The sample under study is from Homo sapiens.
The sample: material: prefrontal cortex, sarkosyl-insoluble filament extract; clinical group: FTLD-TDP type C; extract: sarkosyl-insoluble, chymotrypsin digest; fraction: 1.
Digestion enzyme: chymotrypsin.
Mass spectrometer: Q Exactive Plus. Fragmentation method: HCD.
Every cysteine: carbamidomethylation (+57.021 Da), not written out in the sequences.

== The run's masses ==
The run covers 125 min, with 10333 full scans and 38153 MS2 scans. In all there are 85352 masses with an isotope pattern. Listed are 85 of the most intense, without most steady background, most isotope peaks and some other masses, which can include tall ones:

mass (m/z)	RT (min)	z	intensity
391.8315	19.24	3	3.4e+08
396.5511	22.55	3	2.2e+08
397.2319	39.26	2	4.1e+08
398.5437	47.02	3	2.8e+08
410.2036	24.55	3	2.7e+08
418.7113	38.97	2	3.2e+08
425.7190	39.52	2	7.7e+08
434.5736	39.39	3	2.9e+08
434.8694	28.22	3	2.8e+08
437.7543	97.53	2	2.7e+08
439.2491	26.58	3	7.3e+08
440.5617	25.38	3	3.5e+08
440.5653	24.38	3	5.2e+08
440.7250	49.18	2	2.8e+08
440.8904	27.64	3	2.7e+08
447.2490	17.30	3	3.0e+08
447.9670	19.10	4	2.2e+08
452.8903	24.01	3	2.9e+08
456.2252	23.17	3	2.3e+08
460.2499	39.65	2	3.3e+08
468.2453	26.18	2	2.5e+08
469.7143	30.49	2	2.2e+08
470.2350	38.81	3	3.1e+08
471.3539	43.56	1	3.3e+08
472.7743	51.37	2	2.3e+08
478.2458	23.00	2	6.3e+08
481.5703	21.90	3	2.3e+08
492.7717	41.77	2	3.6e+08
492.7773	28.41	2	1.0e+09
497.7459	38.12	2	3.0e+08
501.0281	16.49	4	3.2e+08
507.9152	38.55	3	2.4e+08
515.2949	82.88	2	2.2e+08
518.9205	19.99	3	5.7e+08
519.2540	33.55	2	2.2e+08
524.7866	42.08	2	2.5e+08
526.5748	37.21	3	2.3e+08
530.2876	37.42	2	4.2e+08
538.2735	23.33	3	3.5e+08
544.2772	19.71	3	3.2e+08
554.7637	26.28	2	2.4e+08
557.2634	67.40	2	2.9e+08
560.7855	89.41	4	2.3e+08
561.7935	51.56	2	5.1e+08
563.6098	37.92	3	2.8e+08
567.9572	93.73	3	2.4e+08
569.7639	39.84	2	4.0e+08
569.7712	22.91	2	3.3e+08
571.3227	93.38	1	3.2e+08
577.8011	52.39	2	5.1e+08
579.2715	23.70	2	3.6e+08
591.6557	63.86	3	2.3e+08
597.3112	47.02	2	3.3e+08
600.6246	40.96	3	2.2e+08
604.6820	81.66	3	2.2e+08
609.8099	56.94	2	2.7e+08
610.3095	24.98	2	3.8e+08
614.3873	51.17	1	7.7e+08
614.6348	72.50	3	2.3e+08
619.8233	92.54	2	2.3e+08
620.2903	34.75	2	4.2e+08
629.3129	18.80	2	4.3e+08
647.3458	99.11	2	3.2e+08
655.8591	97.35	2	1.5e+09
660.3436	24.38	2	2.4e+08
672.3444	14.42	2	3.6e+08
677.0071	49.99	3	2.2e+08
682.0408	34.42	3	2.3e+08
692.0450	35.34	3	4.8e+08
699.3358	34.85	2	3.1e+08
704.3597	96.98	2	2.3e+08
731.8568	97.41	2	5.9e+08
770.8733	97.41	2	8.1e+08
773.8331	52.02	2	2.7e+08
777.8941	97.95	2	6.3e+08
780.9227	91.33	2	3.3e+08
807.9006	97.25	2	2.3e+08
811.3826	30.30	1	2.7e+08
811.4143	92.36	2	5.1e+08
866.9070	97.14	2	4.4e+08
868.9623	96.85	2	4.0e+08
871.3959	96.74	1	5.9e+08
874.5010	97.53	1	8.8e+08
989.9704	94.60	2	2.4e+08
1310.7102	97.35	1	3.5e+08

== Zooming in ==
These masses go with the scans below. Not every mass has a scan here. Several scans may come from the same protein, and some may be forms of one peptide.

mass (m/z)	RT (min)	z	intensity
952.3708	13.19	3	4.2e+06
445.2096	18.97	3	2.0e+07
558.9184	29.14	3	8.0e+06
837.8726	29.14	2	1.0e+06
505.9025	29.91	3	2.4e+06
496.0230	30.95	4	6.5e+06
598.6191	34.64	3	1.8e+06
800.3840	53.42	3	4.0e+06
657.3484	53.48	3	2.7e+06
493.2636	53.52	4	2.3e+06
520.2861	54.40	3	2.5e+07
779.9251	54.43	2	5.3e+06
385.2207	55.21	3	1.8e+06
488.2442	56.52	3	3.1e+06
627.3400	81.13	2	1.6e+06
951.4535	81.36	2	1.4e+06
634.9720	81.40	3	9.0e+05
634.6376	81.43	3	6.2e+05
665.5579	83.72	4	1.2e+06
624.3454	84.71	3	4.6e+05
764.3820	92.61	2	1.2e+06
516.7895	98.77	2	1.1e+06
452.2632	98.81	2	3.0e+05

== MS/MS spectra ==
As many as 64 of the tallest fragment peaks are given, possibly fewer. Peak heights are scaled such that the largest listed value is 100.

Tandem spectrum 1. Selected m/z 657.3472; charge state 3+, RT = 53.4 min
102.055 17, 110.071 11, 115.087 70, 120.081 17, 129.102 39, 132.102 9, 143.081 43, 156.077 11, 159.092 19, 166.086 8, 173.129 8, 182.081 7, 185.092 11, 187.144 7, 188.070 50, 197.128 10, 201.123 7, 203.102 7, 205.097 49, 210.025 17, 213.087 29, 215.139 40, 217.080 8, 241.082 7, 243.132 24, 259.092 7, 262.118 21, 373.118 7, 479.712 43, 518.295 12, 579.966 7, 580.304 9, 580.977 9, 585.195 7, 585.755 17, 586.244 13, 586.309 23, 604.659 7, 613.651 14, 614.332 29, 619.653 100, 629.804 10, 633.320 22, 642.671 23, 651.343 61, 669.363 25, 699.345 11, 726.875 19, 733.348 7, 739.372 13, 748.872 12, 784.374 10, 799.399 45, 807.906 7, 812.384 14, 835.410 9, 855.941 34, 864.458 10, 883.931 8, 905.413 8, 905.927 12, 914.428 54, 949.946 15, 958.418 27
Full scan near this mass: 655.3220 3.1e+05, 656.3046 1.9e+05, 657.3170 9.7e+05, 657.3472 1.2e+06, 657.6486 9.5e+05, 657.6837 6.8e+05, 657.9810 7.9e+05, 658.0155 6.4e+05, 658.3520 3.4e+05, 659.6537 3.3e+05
Peak identities: 132.102 = y1 | 518.295 = y4 | 633.320 = y5 | 629.804 = y10 2+ | 807.906 = y13 2+ | 864.458 = y14 2+ | 614.332 = y15 3+ | 243.132 = b2 | 669.363 = b11 2+ | 726.875 = b12 2+ | 699.345 = y11-NH3 2+ | 748.872 = y12-NH3 2+ | 799.399 = y13-NH3 2+ | 855.941 = y14-NH3 2+ | 102.055 = a1 | 215.139 = a2 | 651.343 = precursor-H2O 3+
Peptide: ELITVRPQREDDRETL
Probability: 0.90
Not ruled out: none

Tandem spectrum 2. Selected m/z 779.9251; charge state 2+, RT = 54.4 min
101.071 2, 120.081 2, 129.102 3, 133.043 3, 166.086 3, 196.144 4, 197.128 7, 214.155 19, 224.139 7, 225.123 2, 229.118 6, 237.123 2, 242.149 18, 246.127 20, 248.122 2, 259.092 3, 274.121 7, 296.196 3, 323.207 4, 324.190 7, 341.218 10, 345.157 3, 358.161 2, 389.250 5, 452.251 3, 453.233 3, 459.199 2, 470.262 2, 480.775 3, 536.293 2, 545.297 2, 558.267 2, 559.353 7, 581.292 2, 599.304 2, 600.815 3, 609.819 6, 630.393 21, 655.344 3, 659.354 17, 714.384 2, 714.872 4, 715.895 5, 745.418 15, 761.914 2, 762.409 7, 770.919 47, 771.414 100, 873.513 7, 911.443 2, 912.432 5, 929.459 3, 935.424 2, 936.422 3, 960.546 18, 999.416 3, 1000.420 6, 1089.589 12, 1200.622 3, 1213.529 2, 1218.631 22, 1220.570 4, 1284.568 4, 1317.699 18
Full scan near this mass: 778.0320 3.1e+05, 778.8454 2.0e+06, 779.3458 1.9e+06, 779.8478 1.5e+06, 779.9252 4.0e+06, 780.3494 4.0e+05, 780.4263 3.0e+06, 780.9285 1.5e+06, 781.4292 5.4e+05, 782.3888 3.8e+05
Peak identities: 389.250 = y3 | 559.353 = y5 | 630.393 = y6 | 745.418 = y7 | 873.513 = y8 | 960.546 = y9 | 480.775 = y9 2+ | 1089.589 = y10 | 545.297 = y10 2+ | 1218.631 = y11 | 609.819 = y11 2+ | 1317.699 = y12 | 659.354 = y12 2+ | 715.895 = y13 2+ | 242.149 = b2 | 341.218 = b3 | 470.262 = b4 | 599.304 = b5 | 929.459 = b8 | 536.293 = y10-H2O 2+ | 1200.622 = y11-H2O | 600.815 = y11-H2O 2+ | 224.139 = b2-H2O | 225.123 = b2-NH3 | 323.207 = b3-H2O | 324.190 = b3-NH3 | 452.251 = b4-H2O | 453.233 = b4-NH3 | 581.292 = b5-H2O | 911.443 = b8-H2O | 912.432 = b8-NH3 | 655.344 = b12-NH3 2+ | 101.071 = a1 | 214.155 = a2 | 770.919 = precursor-H2O 2+ | 771.414 = precursor-NH3 2+ | 229.118 = int(VE) | 259.092 = int(EE) | 358.161 = int(VEE)
Peptide: QLVEESKDAGIRTL
Probability: 0.99
Not ruled out: none

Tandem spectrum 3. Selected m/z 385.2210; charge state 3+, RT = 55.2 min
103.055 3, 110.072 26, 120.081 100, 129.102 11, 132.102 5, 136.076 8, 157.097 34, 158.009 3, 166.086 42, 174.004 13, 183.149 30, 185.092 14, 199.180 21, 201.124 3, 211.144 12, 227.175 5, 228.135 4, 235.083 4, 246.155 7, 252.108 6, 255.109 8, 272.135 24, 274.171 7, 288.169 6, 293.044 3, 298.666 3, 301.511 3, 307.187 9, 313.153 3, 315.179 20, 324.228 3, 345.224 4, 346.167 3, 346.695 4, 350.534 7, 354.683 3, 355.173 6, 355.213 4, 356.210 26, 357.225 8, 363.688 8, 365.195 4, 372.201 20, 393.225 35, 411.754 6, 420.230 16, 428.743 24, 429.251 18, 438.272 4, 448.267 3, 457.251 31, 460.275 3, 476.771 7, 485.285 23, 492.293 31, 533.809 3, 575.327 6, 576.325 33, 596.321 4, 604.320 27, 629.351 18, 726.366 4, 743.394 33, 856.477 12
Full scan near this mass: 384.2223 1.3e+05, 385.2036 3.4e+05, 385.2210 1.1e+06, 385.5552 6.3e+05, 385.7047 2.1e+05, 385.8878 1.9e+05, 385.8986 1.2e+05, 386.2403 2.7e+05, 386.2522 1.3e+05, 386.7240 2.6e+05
Peak identities: 166.086 = y1 | 393.225 = y3 | 492.293 = y4 | 629.351 = y5 | 315.179 = y5 2+ | 743.394 = y6 | 372.201 = y6 2+ | 856.477 = y7 | 428.743 = y7 2+ | 485.285 = y8 2+ | 533.809 = y9 2+ | 356.210 = y9 3+ | 185.092 = b2 | 726.366 = y6-NH3 | 363.688 = y6-NH3 2+ | 420.230 = y7-NH3 2+ | 476.771 = y8-NH3 2+ | 157.097 = a2 | 183.149 = int(PI-CO) | 199.180 = int(II-CO) | 211.144 = int(PI) | 227.175 = int(II) | 228.135 = int(IN) | 252.108 = int(NH) | 324.228 = int(PII) | 365.195 = int(INH) | 438.272 = int(PIIN) | 575.327 = int(PIINH) | 110.072 = imm. H | 120.081 = imm. F
Peptide: SPIINHVARF
Probability: 0.99
Not ruled out: none

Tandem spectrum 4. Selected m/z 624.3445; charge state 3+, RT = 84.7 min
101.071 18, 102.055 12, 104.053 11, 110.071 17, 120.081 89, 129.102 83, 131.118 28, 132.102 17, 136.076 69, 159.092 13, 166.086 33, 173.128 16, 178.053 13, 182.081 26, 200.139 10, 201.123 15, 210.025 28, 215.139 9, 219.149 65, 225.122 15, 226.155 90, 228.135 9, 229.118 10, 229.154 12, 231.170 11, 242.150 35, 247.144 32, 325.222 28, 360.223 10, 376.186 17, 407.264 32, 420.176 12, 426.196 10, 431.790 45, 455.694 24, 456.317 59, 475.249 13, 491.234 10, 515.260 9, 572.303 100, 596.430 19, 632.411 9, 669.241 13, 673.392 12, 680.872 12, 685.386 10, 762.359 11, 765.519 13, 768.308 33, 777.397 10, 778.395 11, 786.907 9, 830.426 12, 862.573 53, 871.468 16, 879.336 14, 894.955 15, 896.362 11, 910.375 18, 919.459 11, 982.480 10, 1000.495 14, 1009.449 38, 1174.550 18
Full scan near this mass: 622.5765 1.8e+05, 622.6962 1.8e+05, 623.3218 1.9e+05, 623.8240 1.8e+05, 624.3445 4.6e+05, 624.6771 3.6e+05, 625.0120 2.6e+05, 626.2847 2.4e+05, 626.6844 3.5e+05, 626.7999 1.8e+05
Peak identities: 132.102 = y1 | 231.170 = y2 | 456.317 = y4 | 765.519 = y7 | 862.573 = y8 | 431.790 = y8 2+ | 242.150 = b2 | 420.176 = b7 2+ | 910.375 = b8 | 455.694 = b8 2+ | 1009.449 = b9 | 225.122 = b2-NH3 | 325.222 = int(VPK) | 407.264 = int(VPPL) | 632.411 = int(PPLVPK) | 101.071 = imm. Q | 102.055 = imm. E | 110.071 = imm. H
Peptide: IQECNGHAVPPLVPKVL
Probability: 0.99
Not ruled out: none

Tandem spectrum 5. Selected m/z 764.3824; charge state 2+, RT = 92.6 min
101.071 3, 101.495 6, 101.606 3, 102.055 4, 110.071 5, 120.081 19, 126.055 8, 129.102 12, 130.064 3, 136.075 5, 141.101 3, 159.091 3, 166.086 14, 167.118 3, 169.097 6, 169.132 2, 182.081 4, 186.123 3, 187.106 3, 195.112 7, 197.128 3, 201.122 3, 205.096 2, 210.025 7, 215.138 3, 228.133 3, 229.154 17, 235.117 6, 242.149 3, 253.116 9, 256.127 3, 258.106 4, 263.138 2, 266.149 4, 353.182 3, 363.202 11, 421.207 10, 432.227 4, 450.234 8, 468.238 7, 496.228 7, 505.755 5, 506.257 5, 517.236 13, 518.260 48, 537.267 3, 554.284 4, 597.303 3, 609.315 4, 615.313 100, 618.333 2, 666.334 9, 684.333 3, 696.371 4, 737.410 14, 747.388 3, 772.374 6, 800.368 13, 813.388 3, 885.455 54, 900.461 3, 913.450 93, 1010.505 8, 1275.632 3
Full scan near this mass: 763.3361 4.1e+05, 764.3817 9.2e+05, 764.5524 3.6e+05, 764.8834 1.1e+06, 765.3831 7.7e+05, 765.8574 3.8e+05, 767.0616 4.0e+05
Peak identities: 166.086 = y1 | 253.116 = y2 | 421.207 = y4 | 518.260 = y5 | 615.313 = y6 | 517.236 = b5 | 800.368 = b7 | 913.450 = b8 | 1010.505 = b9 | 505.755 = b9 2+ | 554.284 = b10 2+ | 597.303 = y6-H2O | 772.374 = a7 | 885.455 = a8 | 141.101 = int(PA-CO) | 167.118 = int(PP-CO) | 169.097 = int(PA) | 195.112 = int(PP) | 256.127 = int(PAS) | 266.149 = int(PPA) | 353.182 = int(PPAS) | 363.202 = int(PPPA) | 450.234 = int(PPPAS) | 102.055 = imm. E | 120.081 = imm. F | 159.091 = imm. W | 506.257 = b9 2+ iso1
Peptide: SSRGEPWLPPPASF
Probability: 0.99
Not ruled out: none

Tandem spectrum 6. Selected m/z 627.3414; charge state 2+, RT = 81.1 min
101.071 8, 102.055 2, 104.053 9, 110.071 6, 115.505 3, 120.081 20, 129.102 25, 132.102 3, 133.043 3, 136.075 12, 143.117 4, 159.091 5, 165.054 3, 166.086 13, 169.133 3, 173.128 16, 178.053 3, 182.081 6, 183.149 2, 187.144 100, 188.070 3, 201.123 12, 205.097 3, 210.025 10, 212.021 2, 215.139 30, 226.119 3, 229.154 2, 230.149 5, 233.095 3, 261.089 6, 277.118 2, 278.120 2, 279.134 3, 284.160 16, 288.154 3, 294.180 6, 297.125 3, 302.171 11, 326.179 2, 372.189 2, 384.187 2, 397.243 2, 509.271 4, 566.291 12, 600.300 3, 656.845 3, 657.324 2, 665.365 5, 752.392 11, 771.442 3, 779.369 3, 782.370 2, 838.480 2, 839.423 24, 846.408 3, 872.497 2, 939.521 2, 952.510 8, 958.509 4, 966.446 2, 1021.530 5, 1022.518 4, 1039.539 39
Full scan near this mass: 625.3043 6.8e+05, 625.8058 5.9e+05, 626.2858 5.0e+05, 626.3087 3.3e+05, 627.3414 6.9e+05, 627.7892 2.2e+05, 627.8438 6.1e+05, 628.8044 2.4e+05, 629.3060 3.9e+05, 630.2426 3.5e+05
Peak identities: 166.086 = y1 | 294.180 = y2 | 509.271 = y4 | 566.291 = y5 | 665.365 = y6 | 752.392 = y7 | 839.423 = y8 | 952.510 = y9 | 1039.539 = y10 | 215.139 = b2 | 302.171 = b3 | 1021.530 = y10-H2O | 1022.518 = y10-NH3 | 284.160 = b3-H2O | 397.243 = b4-H2O | 187.144 = a2 | 173.128 = int(LS-CO) | 201.123 = int(LS) | 230.149 = int(TK) | 288.154 = int(SLS) | 372.189 = int(VGNT) | 120.081 = imm. F
Peptide: TLSLSSVGNTKF
Probability: 0.99
Not ruled out: none

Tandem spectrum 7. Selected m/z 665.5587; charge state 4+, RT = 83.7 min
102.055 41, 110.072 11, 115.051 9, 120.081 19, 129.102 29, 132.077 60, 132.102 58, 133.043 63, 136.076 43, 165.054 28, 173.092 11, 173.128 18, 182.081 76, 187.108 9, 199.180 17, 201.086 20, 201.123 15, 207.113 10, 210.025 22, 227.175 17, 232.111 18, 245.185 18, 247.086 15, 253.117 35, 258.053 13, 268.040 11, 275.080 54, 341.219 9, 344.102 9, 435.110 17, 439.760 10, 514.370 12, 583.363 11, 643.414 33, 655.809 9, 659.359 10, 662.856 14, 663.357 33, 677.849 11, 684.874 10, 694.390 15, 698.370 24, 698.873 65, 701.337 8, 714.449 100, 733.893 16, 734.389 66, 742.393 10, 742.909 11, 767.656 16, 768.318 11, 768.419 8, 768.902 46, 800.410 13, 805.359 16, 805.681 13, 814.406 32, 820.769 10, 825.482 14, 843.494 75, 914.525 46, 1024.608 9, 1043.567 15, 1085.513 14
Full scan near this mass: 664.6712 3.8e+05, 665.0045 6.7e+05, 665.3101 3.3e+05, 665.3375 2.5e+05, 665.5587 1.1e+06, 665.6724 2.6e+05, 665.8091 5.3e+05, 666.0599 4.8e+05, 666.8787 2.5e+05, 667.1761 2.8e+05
Peak identities: 132.102 = y1 | 245.185 = y2 | 514.370 = y4 | 643.414 = y5 | 714.449 = y6 | 843.494 = y7 | 914.525 = y8 | 1043.567 = y9 | 275.080 = b2 | 435.110 = b3 | 767.656 = b20 3+ | 805.359 = b21 3+ | 227.175 = y2-H2O | 825.482 = y7-H2O | 258.053 = b2-NH3 | 247.086 = a2 | 102.055 = imm. E | 110.072 = imm. H | 133.043 = imm. C(cam)
Peptide: NCCVDEEHGKGSLEEAEAERLLL with an M+1 precursor
Probability: 0.99
Not ruled out: none

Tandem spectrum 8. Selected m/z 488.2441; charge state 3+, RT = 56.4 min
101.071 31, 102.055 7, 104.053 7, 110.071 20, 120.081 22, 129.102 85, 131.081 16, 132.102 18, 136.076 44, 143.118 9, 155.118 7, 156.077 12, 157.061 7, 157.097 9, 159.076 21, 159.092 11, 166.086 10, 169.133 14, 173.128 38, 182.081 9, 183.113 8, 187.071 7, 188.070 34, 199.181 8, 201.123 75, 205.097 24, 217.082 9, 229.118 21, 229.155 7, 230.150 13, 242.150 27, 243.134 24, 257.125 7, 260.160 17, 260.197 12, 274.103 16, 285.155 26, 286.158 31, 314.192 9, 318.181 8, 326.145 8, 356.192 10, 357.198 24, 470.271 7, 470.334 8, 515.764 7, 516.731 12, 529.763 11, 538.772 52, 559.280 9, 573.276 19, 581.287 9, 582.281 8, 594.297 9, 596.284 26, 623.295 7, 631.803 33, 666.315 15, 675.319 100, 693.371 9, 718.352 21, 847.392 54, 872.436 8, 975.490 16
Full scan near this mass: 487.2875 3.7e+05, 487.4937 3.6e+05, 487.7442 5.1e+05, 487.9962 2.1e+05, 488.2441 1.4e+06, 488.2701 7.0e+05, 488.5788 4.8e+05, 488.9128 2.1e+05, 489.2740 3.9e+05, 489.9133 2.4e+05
Peak identities: 205.097 = y1 | 318.181 = y2 | 718.352 = y5 | 847.392 = y6 | 975.490 = y7 | 538.772 = y8 2+ | 596.284 = y9 2+ | 631.803 = y10 2+ | 675.319 = y11 2+ | 201.123 = b2 | 515.764 = b9 2+ | 573.276 = b10 2+ | 529.763 = y8-H2O 2+ | 623.295 = y10-NH3 2+ | 666.315 = y11-H2O 2+ | 183.113 = b2-H2O | 173.128 = a2 | 131.081 = int(SA-CO) | 159.076 = int(SA) | 187.071 = int(AD) | 217.082 = int(DT) | 229.118 = int(DL) | 230.150 = int(TK) | 274.103 = int(SAD) | 102.055 = imm. E | 159.092 = imm. W
Peptide: LSADTKEERDLW
Probability: 0.99
Not ruled out: none

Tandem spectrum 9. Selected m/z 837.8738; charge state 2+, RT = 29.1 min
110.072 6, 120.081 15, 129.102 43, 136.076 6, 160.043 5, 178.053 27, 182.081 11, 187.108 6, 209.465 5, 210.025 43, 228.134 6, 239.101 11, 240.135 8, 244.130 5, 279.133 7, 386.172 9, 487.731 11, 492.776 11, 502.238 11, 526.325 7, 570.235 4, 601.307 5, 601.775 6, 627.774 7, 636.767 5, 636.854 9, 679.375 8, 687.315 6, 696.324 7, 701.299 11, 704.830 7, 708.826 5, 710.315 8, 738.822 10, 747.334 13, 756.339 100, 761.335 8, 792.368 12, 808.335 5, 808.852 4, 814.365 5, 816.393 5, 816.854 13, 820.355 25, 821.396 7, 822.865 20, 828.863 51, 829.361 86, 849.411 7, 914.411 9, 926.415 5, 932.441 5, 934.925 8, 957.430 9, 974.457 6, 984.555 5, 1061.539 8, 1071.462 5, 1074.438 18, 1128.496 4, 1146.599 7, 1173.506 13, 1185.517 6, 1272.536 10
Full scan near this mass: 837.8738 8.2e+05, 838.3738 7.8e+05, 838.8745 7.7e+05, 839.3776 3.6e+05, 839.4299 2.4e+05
Peak identities: 182.081 = y1 | 239.101 = y2 | 386.172 = y3 | 701.299 = y8 | 914.411 = y10 | 1074.438 = y11 | 1173.506 = y12 | 708.826 = y14 2+ | 502.238 = b6 | 601.307 = b7 | 761.335 = b8 | 974.457 = b10 | 487.731 = b10 2+ | 601.775 = b14 2+ | 747.334 = b17 2+ | 957.430 = b10-NH3 | 1071.462 = b12-NH3 | 1128.496 = b13-NH3 | 1185.517 = b14-NH3 | 1272.536 = b15-NH3 | 636.767 = b15-NH3 2+ | 710.315 = b16-NH3 2+ | 738.822 = b17-NH3 2+ | 828.863 = precursor-H2O 2+ | 829.361 = precursor-NH3 2+ | 120.081 = imm. F | 136.076 = imm. Y
Peptide: GGGSSRVCGRGGGGSFGY
Probability: 0.99
Not ruled out: none

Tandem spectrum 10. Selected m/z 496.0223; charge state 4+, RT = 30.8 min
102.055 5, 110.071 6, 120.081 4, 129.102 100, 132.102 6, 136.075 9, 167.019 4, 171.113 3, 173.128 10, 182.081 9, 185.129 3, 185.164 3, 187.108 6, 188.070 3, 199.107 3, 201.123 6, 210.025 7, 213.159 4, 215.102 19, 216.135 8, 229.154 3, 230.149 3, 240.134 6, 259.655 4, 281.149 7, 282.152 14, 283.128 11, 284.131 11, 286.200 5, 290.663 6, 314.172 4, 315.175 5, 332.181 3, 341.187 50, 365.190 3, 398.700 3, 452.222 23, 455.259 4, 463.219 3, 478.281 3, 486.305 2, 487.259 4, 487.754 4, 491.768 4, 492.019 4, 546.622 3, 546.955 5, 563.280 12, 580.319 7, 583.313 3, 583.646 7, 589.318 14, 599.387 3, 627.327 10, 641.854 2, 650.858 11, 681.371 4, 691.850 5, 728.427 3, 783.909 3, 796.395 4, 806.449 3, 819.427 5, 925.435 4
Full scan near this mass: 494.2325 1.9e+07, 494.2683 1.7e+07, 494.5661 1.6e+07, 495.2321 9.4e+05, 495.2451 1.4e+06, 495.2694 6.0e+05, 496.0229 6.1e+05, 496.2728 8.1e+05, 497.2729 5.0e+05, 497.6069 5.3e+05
Peak identities: 182.081 = y1 | 452.222 = y3 | 580.319 = y4 | 290.663 = y4 2+ | 681.371 = y5 | 341.187 = y5 2+ | 796.395 = y6 | 398.700 = y6 2+ | 925.435 = y7 | 463.219 = y7 2+ | 563.280 = y9 2+ | 627.327 = y10 2+ | 691.850 = y11 2+ | 783.909 = y13 2+ | 819.427 = y14 2+ | 546.622 = y14 3+ | 589.318 = y15 3+ | 216.135 = b2 | 486.305 = b5 | 599.387 = b6 | 728.427 = b7 | 650.858 = b12 2+ | 282.152 = y4-NH3 2+ | 332.181 = y5-H2O 2+ | 199.107 = b2-NH3 | 641.854 = b12-H2O 2+ | 491.768 = precursor-NH3 4+ | 173.128 = int(SL-CO) | 185.129 = int(AL) | 201.123 = int(SL) | 230.149 = int(TK) | 314.172 = int(ALE) | 102.055 = imm. E | 136.075 = imm. Y | 492.019 = precursor-NH3 4+ iso1 | 546.955 = y14 3+ iso1
Peptide: SKKAALEKSLEDTKNRY
Probability: 0.99
Not ruled out: none

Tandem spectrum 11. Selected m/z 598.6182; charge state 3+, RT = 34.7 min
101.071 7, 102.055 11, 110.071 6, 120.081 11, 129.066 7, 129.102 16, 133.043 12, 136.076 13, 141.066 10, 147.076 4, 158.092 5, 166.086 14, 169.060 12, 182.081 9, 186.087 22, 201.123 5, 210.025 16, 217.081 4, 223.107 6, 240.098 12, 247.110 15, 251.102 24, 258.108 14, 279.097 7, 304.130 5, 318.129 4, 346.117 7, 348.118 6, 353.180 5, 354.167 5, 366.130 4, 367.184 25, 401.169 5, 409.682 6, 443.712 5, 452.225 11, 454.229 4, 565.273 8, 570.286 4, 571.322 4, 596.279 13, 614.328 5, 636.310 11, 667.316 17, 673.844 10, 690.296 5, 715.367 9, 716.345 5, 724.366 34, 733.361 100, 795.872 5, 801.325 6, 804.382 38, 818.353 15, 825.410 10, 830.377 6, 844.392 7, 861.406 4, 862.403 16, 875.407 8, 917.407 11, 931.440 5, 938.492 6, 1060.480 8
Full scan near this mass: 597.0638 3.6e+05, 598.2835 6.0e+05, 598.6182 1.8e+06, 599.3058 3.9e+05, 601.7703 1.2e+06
Peak identities: 166.086 = y1 | 565.273 = y4 | 636.310 = y5 | 733.361 = y6 | 367.184 = y6 2+ | 862.403 = y7 | 673.844 = y11 2+ | 724.366 = y12 2+ | 804.382 = y13 2+ | 861.406 = y14 2+ | 186.087 = b2 | 346.117 = b3 | 690.296 = b6 | 818.353 = b7 | 409.682 = b7 2+ | 931.440 = b8 | 1060.480 = b9 | 844.392 = y7-H2O | 715.367 = y12-H2O 2+ | 795.872 = y13-NH3 2+ | 169.060 = b2-NH3 | 801.325 = b7-NH3 | 401.169 = b7-NH3 2+ | 158.092 = a2 | 101.071 = imm. Q | 102.055 = imm. E | 120.081 = imm. F | 133.043 = imm. C(cam)
Peptide: ANCTSRQIEPANREF with an M+1 precursor
Probability: 0.99
Not ruled out: none

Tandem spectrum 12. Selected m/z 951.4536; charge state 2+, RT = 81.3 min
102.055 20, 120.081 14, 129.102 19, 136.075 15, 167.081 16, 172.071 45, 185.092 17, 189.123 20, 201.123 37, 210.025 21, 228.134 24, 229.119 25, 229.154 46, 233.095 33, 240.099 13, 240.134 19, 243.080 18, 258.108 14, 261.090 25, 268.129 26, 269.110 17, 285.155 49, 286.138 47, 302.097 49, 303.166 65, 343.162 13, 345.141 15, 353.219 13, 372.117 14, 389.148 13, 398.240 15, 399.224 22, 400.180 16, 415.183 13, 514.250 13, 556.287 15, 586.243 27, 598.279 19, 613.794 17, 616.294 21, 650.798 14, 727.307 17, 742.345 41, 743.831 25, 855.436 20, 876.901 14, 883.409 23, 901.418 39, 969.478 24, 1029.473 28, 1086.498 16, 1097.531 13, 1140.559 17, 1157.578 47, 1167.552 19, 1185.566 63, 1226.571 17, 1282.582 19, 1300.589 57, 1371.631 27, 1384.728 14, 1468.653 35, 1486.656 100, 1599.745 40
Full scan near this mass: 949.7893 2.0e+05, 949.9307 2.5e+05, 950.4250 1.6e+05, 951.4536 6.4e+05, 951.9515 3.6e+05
Peak identities: 189.123 = y2 | 303.166 = y3 | 1157.578 = y11 | 1384.728 = y13 | 261.090 = b2 | 901.418 = b7 | 1029.473 = b8 | 1086.498 = b9 | 1185.566 = b10 | 1300.589 = b11 | 650.798 = b11 2+ | 1371.631 = b12 | 1486.656 = b13 | 743.831 = b13 2+ | 1599.745 = b14 | 285.155 = y3-H2O | 286.138 = y3-NH3 | 398.240 = y4-H2O | 399.224 = y4-NH3 | 514.250 = y5-NH3 | 1140.559 = y11-NH3 | 243.080 = b2-H2O | 727.307 = b6-H2O | 883.409 = b7-H2O | 1167.552 = b10-H2O | 1282.582 = b11-H2O | 1468.653 = b13-H2O | 876.901 = b16-H2O 2+ | 102.055 = a1 | 233.095 = a2 | 172.071 = int(NG) | 201.123 = int(DI-CO) | 228.134 = int(NL) | 229.119 = int(DI) | 240.099 = int(EQ-H2O) | 258.108 = int(EQ) | 302.097 = int(DAD) | 343.162 = int(DIN) | 389.148 = int(MEQ) | 400.180 = int(QGVD) | 415.183 = int(DADI)
Peptide: EMEQNLRQGVDADINGL
Probability: 0.99
Not ruled out: none

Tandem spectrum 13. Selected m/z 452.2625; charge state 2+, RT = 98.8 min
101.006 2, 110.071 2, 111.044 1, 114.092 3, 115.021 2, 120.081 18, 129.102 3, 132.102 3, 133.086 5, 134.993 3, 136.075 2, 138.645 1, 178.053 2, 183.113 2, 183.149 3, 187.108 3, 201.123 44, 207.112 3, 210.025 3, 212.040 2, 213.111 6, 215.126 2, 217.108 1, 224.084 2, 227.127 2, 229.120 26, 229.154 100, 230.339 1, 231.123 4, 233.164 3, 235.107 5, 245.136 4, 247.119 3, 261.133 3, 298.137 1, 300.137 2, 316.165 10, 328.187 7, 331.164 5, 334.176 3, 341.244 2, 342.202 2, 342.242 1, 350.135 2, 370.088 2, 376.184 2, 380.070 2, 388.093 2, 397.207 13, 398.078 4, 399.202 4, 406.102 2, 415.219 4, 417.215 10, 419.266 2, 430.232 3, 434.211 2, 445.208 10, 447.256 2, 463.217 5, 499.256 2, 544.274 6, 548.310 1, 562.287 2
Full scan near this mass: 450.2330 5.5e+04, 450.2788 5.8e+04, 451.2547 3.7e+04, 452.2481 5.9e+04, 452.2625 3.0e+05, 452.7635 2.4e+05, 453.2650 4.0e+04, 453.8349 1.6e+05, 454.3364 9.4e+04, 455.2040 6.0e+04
Peak identities: 132.102 = y1 | 229.154 = y2 | 342.242 = y3 | 229.120 = b2 | 328.187 = b3 | 415.219 = b4 | 562.287 = b5 | 114.092 = y1-H2O | 397.207 = b4-H2O | 544.274 = b5-H2O | 201.123 = a2 | 187.108 = int(VS) | 207.112 = int(SF-CO) | 235.107 = int(SF) | 316.165 = int(VSF-H2O) | 334.176 = int(VSF) | 120.081 = imm. F
Peptide: DLVSFIPL
Probability: 0.98
Not ruled out: none

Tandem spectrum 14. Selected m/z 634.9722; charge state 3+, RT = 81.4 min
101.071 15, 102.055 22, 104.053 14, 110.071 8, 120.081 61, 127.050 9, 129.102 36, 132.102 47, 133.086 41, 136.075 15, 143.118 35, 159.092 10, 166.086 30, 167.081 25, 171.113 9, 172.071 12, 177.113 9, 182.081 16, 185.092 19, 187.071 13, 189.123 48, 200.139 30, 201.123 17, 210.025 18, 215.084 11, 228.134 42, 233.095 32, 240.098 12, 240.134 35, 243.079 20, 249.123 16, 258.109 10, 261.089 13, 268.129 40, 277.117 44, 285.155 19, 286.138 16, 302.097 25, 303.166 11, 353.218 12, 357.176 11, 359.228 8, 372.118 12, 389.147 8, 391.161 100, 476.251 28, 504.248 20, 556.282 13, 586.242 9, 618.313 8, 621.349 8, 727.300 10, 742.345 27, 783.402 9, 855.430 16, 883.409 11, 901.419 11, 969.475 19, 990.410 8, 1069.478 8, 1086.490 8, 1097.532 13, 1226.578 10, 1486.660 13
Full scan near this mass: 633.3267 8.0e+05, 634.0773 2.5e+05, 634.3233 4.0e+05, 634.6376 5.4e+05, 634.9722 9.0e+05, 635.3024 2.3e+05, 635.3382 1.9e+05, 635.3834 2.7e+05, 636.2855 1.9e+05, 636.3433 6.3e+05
Peak identities: 132.102 = y1 | 189.123 = y2 | 303.166 = y3 | 261.089 = b2 | 901.419 = b7 | 1086.490 = b9 | 1486.660 = b13 | 171.113 = y2-H2O | 285.155 = y3-H2O | 286.138 = y3-NH3 | 243.079 = b2-H2O | 372.118 = b3-H2O | 727.300 = b6-H2O | 883.409 = b7-H2O | 1069.478 = b9-NH3 | 102.055 = a1 | 233.095 = a2 | 302.097 = int(DAD) | 389.147 = int(MEQ) | 101.071 = imm. Q | 104.053 = imm. M
Peptide: EMEQNLRQGVDADINGL with an M+1 precursor
Probability: 0.90
Not ruled out: none

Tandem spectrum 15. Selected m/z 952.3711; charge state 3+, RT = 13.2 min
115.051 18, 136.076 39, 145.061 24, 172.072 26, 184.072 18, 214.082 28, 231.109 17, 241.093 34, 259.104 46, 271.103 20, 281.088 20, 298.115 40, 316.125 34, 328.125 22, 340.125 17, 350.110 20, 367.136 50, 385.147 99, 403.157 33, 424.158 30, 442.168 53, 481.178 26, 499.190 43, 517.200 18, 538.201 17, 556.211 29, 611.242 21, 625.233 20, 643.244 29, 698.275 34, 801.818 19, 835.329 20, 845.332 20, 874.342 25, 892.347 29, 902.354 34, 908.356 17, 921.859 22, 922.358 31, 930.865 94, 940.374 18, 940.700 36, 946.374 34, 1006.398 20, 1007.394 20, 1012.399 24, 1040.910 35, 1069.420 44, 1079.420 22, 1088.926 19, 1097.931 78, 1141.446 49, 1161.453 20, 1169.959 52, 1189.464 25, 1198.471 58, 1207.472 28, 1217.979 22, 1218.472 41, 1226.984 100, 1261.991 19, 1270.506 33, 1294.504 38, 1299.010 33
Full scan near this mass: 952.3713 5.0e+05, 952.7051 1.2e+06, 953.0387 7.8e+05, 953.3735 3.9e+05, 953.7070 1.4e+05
Peak identities: 611.242 = y7 | 698.275 = y8 | 835.329 = y9 | 892.347 = y10 | 1006.398 = y12 | 1207.472 = y15 | 1294.504 = y16 | 801.818 = y20 2+ | 845.332 = y21 2+ | 902.354 = y23 2+ | 930.865 = y24 2+ | 1012.399 = y25 2+ | 1040.910 = y26 2+ | 1069.420 = y27 2+ | 1097.931 = y28 2+ | 1141.446 = y29 2+ | 1169.959 = y30 2+ | 1198.471 = y31 2+ | 1226.984 = y32 2+ | 1270.506 = y33 2+ | 1299.010 = y34 2+ | 115.051 = b2 | 172.072 = b3 | 259.104 = b4 | 316.125 = b5 | 403.157 = b6 | 517.200 = b8 | 1079.420 = b30 2+ | 874.342 = y10-H2O | 1189.464 = y15-H2O | 921.859 = y24-H2O 2+ | 922.358 = y24-NH3 2+ | 1088.926 = y28-H2O 2+ | 1161.453 = y30-NH3 2+ | 1217.979 = y32-H2O 2+ | 1218.472 = y32-NH3 2+ | 1261.991 = y33-NH3 2+ | 241.093 = b4-H2O | 298.115 = b5-H2O | 385.147 = b6-H2O | 442.168 = b7-H2O | 499.190 = b8-H2O | 556.211 = b9-H2O | 643.244 = b10-H2O | 231.109 = a4 | 946.374 = precursor-H2O 3+ | 145.061 = int(GS) | 136.076 = imm. Y | 1007.394 = y12 iso1
Peptide: GGGSGSGGGSGGGYGGGSGGGHSGGSGGGHSGGSGGNY
Probability: 0.99
Not ruled out: none

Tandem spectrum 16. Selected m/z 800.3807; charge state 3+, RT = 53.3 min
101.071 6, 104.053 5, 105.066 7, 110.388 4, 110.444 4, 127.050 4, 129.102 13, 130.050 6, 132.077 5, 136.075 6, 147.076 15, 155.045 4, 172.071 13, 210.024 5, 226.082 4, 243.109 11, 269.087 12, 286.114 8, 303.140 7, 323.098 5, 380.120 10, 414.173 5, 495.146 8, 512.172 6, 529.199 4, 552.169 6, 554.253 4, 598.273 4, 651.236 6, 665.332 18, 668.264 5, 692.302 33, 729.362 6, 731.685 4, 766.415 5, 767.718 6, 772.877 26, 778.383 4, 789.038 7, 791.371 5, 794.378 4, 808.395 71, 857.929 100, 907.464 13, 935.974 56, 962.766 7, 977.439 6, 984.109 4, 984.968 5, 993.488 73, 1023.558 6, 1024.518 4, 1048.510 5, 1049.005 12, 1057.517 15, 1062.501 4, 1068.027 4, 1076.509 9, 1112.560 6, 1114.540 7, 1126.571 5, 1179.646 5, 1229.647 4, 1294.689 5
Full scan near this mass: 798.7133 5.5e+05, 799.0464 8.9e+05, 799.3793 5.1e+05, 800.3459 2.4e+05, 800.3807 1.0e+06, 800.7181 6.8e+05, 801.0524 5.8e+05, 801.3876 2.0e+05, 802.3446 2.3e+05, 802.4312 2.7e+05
Peak identities: 692.302 = y5 | 665.332 = y11 2+ | 729.362 = y12 2+ | 772.877 = y13 2+ | 808.395 = y14 2+ | 857.929 = y15 2+ | 907.464 = y16 2+ | 935.974 = y17 2+ | 993.488 = y18 2+ | 1057.517 = y19 2+ | 1114.540 = y20 2+ | 172.071 = b2 | 286.114 = b3 | 414.173 = b4 | 529.199 = b5 | 984.968 = y18-NH3 2+ | 1048.510 = y19-H2O 2+ | 1049.005 = y19-NH3 2+ | 155.045 = b2-NH3 | 269.087 = b3-NH3 | 512.172 = b5-NH3 | 668.264 = b7-NH3 | 794.378 = precursor-H2O 3+ | 243.109 = int(NQ) | 101.071 = imm. Q | 104.053 = imm. M
Peptide: GNNQDGVVASQPARVVDEREQM
Probability: 0.98
Not ruled out: none

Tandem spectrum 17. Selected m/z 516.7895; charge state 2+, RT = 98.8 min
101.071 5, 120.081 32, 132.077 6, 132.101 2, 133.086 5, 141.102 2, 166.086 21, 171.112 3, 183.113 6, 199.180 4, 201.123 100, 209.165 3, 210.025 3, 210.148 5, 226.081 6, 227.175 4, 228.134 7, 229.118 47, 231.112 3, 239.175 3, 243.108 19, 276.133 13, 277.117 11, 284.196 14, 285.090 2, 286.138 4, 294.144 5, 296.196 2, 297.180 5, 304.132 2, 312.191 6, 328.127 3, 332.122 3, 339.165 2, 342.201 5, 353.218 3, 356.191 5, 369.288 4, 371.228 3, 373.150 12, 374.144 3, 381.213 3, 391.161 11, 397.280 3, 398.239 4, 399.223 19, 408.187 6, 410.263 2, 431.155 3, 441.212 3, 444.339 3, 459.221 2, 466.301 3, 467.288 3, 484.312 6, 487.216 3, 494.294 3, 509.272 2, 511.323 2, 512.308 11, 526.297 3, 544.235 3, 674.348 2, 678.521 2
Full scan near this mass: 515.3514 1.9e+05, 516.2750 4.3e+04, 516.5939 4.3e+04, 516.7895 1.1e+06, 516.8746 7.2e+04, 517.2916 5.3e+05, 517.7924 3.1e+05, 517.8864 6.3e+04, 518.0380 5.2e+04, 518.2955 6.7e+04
Peak identities: 166.086 = y1 | 294.144 = y2 | 408.187 = y3 | 229.118 = b2 | 342.201 = b3 | 399.223 = b4 | 512.308 = b5 | 276.133 = y2-H2O | 277.117 = y2-NH3 | 391.161 = y3-NH3 | 674.348 = y6-NH3 | 381.213 = b4-H2O | 494.294 = b5-H2O | 201.123 = a2 | 371.228 = a4 | 484.312 = a5 | 171.112 = int(LG) | 199.180 = int(LL-CO) | 227.175 = int(LL) | 228.134 = int(IN) | 243.108 = int(NQ) | 284.196 = int(LLG) | 356.191 = int(INQ) | 397.280 = int(LLGL) | 398.239 = int(GLIN) | 101.071 = imm. Q | 120.081 = imm. F
Peptide: DLLGLINQF
Probability: 0.99
Not ruled out: none

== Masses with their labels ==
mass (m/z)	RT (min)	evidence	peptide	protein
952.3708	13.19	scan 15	GGGSGSGGGSGGGYGGGSGGGHSGGSGGGHSGGSGGNY	KRT9 (or a close relative), a contaminant
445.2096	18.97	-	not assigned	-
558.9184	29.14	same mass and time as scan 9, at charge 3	GGGSSRVCGRGGGGSFGY	KRT9 (or a close relative), a contaminant
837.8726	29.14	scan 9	GGGSSRVCGRGGGGSFGY	KRT9 (or a close relative), a contaminant
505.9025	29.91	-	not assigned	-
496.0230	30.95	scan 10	SKKAALEKSLEDTKNRY	KRT9 (or a close relative), a contaminant
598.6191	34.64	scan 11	ANCTSRQIEPANREF with an M+1 precursor	ANLN
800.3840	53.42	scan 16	GNNQDGVVASQPARVVDEREQM	SNAP25
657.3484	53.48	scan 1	ELITVRPQREDDRETL	ANLN
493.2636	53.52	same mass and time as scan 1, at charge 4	ELITVRPQREDDRETL	ANLN
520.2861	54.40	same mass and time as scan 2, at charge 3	QLVEESKDAGIRTL	SNAP25
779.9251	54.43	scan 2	QLVEESKDAGIRTL	SNAP25
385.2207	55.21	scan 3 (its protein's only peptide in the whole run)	SPIINHVARF	CPNE3 (rests on one peptide)
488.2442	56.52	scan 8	LSADTKEERDLW	ANLN
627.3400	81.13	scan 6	TLSLSSVGNTKF	ANLN
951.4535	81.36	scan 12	EMEQNLRQGVDADINGL	KRT9 (or a close relative), a contaminant
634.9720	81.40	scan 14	EMEQNLRQGVDADINGL with an M+1 precursor	KRT9 (or a close relative), a contaminant
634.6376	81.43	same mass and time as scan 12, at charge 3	EMEQNLRQGVDADINGL	KRT9 (or a close relative), a contaminant
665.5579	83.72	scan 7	NCCVDEEHGKGSLEEAEAERLLL with an M+1 precursor	ANLN
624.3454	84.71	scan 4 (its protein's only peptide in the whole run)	IQECNGHAVPPLVPKVL	RAB33A (rests on one peptide)
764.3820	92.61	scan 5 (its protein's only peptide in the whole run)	SSRGEPWLPPPASF	MOBP (rests on one peptide)
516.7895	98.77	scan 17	DLLGLINQF	GPR37L1
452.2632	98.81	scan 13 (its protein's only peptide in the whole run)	DLVSFIPL	VAC14 (rests on one peptide)

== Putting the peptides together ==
- Scans 1, 6, 7, 8 and 11: 5 peptides of Anillin (ANLN, Q9NQW6). These scans cover residues 742-764, 946-957, 1035-1049, 1057-1072 and 1087-1098 of its 1124 residues.
- Scans 2 and 16: 2 peptides of Synaptosomal-associated protein 25 (SNAP25, P60880). These scans cover residues 34-47 and 106-127 of its 206 residues.
- Scans 9, 10, 12, 14 and 15: 4 peptides of Keratin, type I cytoskeletal 9 (KRT9, P35527), a common contaminant. These scans cover residues 54-71, 244-260, 389-405 and 521-558 of its 623 residues.